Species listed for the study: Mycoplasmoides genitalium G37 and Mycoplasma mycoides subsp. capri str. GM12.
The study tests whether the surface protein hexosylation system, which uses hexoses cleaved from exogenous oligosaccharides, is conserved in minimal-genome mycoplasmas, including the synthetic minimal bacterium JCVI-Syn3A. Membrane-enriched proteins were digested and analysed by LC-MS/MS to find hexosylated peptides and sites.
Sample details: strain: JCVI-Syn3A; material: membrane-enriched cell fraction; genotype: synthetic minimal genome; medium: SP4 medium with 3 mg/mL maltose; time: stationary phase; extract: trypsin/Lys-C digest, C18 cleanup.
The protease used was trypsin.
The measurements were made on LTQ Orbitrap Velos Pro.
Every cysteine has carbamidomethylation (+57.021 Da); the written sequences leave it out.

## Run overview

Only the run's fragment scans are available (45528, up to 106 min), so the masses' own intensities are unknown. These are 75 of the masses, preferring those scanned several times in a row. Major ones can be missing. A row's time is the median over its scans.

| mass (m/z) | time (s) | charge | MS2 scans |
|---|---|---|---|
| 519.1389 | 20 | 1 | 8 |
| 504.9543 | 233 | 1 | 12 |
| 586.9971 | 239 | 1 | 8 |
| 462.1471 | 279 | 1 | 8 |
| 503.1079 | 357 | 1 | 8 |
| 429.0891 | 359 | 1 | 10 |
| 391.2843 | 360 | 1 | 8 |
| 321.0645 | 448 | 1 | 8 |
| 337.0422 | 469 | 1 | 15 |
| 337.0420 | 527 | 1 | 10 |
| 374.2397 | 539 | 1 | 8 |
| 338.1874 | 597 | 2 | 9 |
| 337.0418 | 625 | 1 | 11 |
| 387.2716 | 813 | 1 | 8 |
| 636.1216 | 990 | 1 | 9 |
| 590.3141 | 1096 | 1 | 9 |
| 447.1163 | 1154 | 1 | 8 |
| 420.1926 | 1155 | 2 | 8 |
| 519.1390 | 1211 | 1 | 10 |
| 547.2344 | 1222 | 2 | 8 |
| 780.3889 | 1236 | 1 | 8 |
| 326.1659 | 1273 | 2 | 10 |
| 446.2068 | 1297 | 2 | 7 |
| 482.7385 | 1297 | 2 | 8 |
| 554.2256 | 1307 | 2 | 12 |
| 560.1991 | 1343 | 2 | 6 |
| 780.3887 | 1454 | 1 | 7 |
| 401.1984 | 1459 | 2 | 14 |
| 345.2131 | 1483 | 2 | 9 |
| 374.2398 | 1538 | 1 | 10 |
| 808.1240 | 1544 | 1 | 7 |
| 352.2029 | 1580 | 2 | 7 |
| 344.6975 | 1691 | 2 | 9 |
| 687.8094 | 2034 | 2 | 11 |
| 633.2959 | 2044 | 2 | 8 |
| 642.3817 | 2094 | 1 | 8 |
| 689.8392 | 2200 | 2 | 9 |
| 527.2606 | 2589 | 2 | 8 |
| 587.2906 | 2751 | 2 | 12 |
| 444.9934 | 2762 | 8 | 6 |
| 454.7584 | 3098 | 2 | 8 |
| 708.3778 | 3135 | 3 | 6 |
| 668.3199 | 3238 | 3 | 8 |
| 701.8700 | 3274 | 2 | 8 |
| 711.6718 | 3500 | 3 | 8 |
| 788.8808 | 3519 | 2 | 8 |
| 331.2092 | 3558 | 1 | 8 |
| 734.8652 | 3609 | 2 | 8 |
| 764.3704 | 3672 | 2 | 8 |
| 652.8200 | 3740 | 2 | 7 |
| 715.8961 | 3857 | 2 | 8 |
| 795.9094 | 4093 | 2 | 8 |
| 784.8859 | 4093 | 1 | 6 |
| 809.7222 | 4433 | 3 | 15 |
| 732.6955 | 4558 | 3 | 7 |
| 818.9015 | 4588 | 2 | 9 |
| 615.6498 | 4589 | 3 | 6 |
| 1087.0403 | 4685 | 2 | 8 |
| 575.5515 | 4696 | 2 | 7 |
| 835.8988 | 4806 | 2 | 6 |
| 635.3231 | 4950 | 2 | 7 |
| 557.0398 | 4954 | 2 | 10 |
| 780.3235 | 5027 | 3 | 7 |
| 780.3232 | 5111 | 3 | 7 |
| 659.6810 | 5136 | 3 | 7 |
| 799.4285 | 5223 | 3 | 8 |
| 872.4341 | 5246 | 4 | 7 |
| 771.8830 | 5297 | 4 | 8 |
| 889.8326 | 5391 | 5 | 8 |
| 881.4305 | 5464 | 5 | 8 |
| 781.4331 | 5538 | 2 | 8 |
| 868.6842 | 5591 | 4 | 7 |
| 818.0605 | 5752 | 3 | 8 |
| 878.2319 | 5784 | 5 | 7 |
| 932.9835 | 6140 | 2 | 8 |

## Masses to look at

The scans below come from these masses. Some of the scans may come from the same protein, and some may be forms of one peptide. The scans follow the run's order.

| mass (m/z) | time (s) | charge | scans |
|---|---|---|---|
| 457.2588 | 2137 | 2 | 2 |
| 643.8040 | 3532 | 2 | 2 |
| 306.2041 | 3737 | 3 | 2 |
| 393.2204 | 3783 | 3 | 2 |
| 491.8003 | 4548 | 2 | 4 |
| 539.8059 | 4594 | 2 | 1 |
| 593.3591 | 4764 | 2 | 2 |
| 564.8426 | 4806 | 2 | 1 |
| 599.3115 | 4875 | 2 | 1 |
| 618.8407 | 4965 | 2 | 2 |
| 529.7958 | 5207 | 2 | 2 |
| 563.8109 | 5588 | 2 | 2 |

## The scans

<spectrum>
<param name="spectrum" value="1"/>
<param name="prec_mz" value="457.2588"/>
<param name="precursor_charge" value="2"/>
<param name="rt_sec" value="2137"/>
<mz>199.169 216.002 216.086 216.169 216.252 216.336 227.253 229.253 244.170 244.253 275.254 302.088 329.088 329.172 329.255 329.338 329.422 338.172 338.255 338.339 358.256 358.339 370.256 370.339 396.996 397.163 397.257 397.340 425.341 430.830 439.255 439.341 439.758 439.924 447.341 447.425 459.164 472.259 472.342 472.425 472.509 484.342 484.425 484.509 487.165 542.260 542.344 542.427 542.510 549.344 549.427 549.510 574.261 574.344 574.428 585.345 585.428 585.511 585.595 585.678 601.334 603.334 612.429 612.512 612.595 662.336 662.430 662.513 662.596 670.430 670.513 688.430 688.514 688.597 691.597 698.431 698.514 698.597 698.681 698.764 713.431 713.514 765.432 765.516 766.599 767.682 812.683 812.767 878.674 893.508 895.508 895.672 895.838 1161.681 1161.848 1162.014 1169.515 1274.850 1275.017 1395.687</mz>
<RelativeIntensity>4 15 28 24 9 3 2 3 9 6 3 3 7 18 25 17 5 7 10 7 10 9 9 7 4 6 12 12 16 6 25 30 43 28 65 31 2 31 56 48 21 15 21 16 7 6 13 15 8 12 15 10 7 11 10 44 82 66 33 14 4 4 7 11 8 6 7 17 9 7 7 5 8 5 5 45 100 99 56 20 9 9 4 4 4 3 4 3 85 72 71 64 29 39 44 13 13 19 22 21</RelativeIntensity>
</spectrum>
ID: TNLLNNPK, 85%
Marked peaks:
mz,ion
244.170,y2
472.259,y4
585.345,y5
698.431,y6

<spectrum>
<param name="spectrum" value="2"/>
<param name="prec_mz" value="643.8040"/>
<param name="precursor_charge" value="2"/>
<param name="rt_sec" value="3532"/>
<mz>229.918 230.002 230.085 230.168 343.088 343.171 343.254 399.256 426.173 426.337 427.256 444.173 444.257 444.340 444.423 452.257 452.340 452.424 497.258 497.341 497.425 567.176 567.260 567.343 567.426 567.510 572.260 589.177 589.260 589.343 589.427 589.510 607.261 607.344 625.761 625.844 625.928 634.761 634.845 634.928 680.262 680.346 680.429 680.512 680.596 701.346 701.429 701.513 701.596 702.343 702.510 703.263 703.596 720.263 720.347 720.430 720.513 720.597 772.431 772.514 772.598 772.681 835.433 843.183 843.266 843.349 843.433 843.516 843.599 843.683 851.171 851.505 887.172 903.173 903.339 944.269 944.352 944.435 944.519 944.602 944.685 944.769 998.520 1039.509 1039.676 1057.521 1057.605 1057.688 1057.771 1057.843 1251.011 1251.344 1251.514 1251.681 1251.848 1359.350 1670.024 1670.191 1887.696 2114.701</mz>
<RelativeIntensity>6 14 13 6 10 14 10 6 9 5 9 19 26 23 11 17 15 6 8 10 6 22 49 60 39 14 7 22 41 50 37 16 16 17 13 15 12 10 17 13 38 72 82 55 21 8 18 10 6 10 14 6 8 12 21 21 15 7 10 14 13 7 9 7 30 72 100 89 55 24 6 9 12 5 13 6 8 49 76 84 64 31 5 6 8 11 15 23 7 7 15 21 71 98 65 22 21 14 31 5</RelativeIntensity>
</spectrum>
ID: DNLTYLDYNR, 99%
Marked peaks:
mz,ion
230.085,b2
343.171,b3
567.260,y4
589.260,b5-H2O
607.261,b5
680.346,y5
702.343,b6-H2O
720.347,b6
843.433,y6
944.435,y7
1039.509,y8-H2O
1057.521,y8

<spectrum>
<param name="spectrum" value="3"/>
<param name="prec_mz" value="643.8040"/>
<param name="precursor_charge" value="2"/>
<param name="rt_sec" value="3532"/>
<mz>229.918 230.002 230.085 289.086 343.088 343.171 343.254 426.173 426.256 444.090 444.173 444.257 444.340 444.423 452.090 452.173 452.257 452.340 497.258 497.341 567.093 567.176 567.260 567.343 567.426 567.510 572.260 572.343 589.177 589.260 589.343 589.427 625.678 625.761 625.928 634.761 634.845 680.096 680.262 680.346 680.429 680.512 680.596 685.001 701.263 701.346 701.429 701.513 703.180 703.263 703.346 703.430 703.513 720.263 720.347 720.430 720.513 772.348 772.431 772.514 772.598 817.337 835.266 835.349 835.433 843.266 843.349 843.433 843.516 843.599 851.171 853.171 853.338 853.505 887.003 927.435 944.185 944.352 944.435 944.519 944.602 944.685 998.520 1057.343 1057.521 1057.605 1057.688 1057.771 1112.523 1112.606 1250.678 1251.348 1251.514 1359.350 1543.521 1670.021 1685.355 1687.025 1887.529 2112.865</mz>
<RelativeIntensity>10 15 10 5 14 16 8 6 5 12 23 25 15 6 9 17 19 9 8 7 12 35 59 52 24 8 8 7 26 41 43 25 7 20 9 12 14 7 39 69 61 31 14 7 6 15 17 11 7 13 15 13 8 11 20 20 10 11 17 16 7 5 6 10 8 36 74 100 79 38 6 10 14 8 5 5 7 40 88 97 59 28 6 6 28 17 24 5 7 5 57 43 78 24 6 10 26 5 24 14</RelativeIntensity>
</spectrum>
The same precursor as scan 2 and at about the same time. Recurring here: scan 2's b2, b3, b6, y4, y5, y6, y7 and y8.
ID: DNLTYLDYNR, 99%
Marked peaks:
mz,ion
230.085,b2
343.171,b3
567.260,y4
589.260,b5-H2O
680.346,y5
703.346,b6-NH3
720.347,b6
843.433,y6
927.435,y7-NH3
944.435,y7
1057.521,y8
1112.523,b9

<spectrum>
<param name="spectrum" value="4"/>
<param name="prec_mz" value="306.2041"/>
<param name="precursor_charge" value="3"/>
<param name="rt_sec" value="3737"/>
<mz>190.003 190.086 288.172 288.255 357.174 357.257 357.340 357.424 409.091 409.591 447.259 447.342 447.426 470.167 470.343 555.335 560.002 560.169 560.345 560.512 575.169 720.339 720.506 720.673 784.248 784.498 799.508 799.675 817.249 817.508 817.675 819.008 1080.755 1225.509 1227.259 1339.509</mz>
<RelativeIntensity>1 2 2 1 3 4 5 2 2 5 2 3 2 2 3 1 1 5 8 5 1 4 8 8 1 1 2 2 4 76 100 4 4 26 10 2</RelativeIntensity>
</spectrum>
ID: VPLHLPLK, 90%
Marked peaks:
mz,ion
357.257,y3
447.259,b4
470.343,y4
560.345,b5
817.508,y7

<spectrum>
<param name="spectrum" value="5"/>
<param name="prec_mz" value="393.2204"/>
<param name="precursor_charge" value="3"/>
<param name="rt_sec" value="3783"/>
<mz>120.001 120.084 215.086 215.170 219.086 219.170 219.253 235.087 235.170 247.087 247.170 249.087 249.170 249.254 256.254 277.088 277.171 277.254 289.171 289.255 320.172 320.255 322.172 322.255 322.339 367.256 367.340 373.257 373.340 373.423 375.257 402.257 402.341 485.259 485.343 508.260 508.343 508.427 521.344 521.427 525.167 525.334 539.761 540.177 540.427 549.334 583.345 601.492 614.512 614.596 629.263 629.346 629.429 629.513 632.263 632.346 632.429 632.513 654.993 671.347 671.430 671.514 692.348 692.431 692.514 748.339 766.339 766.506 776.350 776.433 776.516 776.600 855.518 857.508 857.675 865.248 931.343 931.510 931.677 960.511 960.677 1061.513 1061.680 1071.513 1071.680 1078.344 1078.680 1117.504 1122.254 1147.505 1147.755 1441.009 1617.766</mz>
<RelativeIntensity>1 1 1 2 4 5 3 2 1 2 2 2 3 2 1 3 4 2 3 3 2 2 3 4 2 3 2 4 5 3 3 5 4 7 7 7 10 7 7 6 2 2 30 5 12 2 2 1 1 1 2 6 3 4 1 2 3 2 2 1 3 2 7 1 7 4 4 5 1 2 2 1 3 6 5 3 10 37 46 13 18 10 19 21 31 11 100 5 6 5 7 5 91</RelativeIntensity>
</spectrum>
ID: VFRPEFLNR, 90%
Marked peaks:
mz,ion
120.084,immonium F
289.171,y2
375.257,a3
402.257,y3
549.334,y4
629.346,b5
776.433,b6

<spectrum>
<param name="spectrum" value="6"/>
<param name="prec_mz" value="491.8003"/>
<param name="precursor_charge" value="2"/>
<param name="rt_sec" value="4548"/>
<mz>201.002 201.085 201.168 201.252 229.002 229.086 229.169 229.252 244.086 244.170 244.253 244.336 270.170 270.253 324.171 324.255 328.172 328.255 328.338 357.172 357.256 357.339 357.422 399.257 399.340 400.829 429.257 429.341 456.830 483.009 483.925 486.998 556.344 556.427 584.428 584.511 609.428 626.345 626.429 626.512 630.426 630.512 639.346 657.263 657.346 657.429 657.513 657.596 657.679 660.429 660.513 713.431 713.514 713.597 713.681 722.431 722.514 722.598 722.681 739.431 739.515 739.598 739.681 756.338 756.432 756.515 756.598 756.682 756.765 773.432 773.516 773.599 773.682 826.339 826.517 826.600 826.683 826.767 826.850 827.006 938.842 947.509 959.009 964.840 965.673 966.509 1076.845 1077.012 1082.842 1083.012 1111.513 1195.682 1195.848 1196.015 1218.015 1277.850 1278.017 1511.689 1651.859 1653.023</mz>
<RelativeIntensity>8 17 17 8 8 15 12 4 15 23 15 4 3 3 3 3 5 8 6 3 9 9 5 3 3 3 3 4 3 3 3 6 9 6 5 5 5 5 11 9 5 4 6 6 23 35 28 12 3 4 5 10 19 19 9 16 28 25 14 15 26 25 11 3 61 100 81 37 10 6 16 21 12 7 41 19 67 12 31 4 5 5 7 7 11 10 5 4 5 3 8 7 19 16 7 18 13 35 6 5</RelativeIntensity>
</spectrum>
ID: GVIENLLPK, 70%
Marked peaks:
mz,ion
244.170,y2
357.256,y3
713.431,y6
826.517,y7

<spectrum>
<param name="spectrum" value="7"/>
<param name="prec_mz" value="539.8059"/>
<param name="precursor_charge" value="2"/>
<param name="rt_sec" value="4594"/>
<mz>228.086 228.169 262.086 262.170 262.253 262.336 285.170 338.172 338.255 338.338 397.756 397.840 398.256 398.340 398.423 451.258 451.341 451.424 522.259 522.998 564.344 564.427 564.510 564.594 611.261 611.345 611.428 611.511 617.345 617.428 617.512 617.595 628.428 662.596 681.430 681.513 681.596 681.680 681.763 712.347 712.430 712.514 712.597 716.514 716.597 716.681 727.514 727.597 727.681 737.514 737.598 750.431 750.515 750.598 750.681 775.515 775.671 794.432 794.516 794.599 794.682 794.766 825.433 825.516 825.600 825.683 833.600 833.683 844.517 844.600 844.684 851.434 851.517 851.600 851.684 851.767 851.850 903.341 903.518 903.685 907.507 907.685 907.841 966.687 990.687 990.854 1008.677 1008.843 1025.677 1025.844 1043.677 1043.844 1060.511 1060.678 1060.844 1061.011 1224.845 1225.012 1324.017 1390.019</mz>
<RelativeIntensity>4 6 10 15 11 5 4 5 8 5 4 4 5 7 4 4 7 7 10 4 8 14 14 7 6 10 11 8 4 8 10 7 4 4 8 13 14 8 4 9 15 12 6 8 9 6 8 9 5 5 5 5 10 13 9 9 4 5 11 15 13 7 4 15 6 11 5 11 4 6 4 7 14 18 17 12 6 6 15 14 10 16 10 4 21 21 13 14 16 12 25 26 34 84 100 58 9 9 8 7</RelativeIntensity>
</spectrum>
ID: INTWLIYR, 80%
Marked peaks:
mz,ion
338.172,y2
451.258,y3
564.344,y4
750.431,y5

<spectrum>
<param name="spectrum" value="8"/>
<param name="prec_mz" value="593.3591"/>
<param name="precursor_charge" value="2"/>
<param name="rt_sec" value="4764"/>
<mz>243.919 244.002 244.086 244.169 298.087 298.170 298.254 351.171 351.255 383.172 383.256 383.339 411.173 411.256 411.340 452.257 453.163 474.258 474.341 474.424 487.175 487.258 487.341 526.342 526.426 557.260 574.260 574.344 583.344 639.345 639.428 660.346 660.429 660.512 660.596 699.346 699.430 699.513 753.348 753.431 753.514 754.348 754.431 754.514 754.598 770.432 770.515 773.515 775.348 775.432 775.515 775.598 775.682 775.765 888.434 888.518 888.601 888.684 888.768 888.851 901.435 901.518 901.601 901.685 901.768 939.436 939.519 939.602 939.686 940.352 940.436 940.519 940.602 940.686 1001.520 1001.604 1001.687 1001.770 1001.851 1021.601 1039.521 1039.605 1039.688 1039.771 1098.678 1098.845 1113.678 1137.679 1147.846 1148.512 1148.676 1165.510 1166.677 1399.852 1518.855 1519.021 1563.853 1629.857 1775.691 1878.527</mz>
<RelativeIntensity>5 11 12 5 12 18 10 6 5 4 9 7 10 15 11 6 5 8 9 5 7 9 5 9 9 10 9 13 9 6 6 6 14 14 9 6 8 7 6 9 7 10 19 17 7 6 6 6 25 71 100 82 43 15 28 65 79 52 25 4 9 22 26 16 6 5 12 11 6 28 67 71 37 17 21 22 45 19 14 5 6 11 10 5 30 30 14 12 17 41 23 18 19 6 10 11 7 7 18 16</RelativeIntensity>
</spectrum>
ID: SPIIDSVTLIK, 90%
Marked peaks:
mz,ion
298.170,b3
383.256,a4
411.256,b4
474.341,y4
660.429,y6
775.432,y7
888.518,y8
1001.604,y9
1021.601,b10-H2O
1039.605,b10
1098.678,y10

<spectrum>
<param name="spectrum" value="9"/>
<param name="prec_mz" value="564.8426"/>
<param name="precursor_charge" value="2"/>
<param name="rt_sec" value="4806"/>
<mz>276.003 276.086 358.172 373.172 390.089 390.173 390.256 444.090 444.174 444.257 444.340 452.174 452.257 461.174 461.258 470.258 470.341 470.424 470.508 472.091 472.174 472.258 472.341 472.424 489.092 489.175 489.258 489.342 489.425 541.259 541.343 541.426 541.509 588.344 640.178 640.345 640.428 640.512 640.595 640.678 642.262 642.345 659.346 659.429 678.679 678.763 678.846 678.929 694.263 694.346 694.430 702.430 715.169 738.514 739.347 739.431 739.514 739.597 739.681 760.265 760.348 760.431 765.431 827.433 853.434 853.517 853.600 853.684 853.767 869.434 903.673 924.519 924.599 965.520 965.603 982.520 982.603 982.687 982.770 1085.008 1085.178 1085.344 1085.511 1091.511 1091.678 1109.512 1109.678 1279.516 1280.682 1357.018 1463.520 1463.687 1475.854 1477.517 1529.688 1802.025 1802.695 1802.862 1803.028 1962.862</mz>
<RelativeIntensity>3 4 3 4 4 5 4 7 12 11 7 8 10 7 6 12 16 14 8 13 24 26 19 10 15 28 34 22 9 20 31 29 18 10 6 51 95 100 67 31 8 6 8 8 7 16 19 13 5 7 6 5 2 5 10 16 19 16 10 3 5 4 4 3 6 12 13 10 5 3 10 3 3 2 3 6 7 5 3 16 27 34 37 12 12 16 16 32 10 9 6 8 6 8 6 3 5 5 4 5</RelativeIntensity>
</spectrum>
ID: FGANVVAPLLK, 99%
Marked peaks:
mz,ion
390.173,b4
461.258,a5
470.341,y4
489.258,b5
640.428,y6
642.345,b7-NH3
659.346,b7
739.514,y7
853.517,y8
924.599,y9
965.520,b10-NH3
982.603,b10

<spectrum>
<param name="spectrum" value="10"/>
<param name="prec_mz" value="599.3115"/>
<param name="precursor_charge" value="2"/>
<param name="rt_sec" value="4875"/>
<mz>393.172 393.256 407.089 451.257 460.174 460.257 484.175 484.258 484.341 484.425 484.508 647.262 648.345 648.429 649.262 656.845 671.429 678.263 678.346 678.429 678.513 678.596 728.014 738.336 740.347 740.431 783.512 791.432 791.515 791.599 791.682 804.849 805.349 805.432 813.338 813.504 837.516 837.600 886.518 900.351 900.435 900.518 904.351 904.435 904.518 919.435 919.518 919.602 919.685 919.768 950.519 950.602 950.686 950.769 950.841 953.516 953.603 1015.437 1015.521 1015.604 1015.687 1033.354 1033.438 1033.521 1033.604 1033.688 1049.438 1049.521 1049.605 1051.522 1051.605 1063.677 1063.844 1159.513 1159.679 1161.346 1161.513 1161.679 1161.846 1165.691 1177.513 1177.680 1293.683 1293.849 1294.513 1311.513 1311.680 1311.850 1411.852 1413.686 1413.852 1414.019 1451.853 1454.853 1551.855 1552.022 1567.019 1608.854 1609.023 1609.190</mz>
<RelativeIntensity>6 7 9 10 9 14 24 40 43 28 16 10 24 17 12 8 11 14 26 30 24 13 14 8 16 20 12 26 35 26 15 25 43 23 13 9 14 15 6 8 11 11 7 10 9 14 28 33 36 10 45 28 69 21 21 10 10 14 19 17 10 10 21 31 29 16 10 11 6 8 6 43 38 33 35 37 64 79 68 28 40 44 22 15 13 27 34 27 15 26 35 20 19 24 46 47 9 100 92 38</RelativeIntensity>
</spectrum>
ID: DYQIDGIVFK, 45%
Marked peaks:
mz,ion
393.256,y3
451.257,y8-H2O++
460.257,y8++
791.432,y7
805.349,b7
904.435,b8
919.518,y8
1033.521,b9-H2O
1051.522,b9

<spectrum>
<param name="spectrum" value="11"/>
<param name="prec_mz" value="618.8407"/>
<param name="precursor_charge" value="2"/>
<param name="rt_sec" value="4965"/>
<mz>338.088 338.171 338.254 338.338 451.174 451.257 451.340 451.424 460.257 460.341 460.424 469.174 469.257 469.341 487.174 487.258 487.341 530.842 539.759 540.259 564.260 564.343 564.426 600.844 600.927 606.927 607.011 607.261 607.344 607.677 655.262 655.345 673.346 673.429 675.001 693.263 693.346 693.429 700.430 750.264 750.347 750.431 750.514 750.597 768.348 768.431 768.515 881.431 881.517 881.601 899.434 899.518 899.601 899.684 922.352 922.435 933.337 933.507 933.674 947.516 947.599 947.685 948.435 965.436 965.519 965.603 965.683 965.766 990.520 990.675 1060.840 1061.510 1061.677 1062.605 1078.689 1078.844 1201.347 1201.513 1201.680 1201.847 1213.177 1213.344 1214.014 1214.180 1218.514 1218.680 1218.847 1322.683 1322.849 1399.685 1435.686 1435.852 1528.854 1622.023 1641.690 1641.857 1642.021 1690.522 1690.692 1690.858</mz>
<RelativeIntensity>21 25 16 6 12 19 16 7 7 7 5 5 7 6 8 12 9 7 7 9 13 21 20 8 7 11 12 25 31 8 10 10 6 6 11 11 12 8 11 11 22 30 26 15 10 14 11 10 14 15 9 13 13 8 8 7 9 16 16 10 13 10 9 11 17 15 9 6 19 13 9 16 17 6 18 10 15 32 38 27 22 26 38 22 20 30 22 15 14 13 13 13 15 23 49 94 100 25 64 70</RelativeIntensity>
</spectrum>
ID: KQVMEGILYR, 60%
Marked peaks:
mz,ion
338.171,y2
451.257,y3
469.257,b4-H2O
487.258,b4
564.343,y4
655.345,b6-H2O
673.346,b6
750.431,y6
768.431,b7-H2O
881.431,y7
881.517,b8-H2O
899.518,b8
1062.605,b9

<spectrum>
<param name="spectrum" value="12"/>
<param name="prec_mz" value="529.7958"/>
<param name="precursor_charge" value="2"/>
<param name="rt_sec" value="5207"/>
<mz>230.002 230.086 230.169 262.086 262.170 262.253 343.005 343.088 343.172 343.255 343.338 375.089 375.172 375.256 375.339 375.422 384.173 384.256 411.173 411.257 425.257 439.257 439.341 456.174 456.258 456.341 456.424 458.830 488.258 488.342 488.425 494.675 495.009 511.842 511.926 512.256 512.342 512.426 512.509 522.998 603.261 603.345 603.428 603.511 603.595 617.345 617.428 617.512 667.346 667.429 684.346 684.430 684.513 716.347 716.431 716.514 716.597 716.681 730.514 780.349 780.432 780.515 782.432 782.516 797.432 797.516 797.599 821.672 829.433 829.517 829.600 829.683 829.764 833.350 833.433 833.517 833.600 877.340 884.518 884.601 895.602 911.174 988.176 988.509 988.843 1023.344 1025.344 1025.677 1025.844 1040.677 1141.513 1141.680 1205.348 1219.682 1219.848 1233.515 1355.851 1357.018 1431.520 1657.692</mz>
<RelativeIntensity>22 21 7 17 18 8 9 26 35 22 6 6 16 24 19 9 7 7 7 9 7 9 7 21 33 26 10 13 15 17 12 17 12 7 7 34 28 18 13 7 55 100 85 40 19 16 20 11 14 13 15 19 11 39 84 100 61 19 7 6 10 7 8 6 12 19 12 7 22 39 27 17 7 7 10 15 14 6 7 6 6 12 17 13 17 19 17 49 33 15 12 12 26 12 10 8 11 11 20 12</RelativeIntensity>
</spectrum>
ID: DNLLDIISR, 99%
Marked peaks:
mz,ion
230.086,b2
343.172,b3
456.258,b4
603.345,y5
667.346,b6-NH3
684.346,b6
716.431,y6
780.432,b7-NH3
797.432,b7
829.517,y7

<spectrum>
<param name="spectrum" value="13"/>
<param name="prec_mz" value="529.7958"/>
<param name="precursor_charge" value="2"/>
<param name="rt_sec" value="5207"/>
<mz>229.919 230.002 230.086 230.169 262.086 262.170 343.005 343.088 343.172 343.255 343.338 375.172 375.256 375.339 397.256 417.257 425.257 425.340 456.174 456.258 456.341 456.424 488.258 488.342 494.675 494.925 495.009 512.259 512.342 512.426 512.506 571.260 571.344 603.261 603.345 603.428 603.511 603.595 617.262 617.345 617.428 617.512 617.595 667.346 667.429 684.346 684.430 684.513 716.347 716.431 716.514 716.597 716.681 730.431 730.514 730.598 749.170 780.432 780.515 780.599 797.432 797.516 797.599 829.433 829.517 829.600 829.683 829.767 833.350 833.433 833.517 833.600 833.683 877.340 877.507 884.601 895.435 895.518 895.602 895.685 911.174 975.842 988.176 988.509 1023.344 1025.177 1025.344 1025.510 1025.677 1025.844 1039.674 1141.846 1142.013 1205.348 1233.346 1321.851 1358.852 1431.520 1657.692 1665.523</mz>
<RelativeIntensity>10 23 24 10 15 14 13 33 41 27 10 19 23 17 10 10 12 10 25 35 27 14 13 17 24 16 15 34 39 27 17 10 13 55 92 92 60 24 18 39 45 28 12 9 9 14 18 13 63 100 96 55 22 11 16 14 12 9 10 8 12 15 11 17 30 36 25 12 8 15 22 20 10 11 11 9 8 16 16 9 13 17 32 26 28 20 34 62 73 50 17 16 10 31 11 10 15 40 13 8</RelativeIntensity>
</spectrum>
The same precursor as scan 12 and at about the same time. The peaks in common include that scan's b2, b3, b4, b6, b7, y5, y6 and y7.
ID: DNLLDIISR, 99%
Marked peaks:
mz,ion
230.086,b2
343.172,b3
456.258,b4
571.260,b5
603.345,y5
667.346,b6-NH3
684.346,b6
716.431,y6
780.432,b7-NH3
797.432,b7
829.517,y7

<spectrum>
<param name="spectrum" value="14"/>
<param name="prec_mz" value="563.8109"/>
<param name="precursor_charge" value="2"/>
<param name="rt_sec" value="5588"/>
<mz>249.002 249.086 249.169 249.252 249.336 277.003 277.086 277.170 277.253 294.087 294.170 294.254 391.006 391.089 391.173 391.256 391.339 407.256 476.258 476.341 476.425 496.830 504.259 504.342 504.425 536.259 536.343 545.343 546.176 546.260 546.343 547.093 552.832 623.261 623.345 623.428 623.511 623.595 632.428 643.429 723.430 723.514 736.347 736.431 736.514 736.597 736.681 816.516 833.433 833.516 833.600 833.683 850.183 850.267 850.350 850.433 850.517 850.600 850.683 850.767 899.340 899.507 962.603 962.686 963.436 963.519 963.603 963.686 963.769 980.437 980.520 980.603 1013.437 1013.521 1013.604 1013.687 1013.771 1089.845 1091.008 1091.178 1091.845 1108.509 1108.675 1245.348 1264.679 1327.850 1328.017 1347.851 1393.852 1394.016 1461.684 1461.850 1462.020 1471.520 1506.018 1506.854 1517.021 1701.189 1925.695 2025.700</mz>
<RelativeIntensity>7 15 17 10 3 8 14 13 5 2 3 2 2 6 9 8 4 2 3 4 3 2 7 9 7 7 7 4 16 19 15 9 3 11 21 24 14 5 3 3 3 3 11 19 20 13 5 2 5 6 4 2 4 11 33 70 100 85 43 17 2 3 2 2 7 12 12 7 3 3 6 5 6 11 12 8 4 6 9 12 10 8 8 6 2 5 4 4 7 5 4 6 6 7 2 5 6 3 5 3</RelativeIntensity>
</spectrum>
ID: IYNLSELFK, 99%
Marked peaks:
mz,ion
249.169,a2
294.170,y2
407.256,y3
504.259,b4
623.345,y5
736.431,y6
833.433,b7
850.433,y7
963.519,b8-NH3
980.520,b8
1013.521,y8

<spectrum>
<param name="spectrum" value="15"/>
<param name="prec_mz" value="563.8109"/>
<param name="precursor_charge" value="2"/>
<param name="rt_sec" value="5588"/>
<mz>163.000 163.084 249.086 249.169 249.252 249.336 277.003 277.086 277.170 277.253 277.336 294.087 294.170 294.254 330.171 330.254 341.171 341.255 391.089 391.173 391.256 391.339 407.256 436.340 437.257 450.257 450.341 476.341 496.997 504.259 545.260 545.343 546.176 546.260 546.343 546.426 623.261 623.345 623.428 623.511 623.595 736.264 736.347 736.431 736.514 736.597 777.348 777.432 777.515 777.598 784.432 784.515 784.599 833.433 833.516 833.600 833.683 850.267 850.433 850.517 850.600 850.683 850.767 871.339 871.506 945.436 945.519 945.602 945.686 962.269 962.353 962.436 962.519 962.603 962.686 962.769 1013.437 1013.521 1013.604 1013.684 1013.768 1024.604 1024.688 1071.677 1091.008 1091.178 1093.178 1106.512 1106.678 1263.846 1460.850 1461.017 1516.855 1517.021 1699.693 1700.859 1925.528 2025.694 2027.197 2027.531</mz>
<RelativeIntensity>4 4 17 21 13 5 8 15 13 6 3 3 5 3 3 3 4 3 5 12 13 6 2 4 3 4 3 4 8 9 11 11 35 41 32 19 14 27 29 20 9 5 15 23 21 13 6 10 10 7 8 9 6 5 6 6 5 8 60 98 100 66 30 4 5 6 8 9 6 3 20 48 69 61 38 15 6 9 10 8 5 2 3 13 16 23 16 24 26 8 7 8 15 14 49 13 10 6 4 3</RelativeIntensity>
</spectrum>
Same precursor as scan 14 and at about the same time. The peaks in common include that scan's b4, b7, y2, y3, y5, y6, y7 and y8.
ID: IYNLSELFK, 90%
Marked peaks:
mz,ion
249.169,a2
294.170,y2
407.256,y3
504.259,b4
623.345,y5
736.431,y6
833.433,b7
850.433,y7
962.519,b8-H2O
1013.521,y8

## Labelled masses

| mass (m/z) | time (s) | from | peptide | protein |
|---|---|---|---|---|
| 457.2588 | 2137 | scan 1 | TNLLNNPK | argS |
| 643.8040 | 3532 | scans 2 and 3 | DNLTYLDYNR | gatB |
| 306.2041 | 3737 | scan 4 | VPLHLPLK | Uncharacterized protein (A0AAE2EIS1) |
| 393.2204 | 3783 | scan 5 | VFRPEFLNR | IstB-like ATP binding family protein (A0AAE2JTN0) |
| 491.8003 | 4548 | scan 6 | GVIENLLPK (uncertain) | pgk, if the peptide is right |
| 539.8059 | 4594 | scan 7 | INTWLIYR (uncertain) | glpK, if the peptide is right |
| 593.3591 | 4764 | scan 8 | SPIIDSVTLIK | rplS |
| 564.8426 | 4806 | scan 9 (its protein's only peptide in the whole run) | FGANVVAPLLK | Phosphotransferase system, EIIC family protein (A0AAE2EIF9) (rests on one peptide) |
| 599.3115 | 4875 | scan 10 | DYQIDGIVFK (only a guess) | ligA, if the peptide is right |
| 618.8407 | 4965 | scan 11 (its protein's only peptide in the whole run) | KQVMEGILYR (uncertain) | MG140, if the peptide is right (rests on one peptide) |
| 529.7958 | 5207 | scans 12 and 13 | DNLLDIISR | mnmE |
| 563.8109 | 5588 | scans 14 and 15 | IYNLSELFK | Lipoprotein (A0AAE2JSU1) |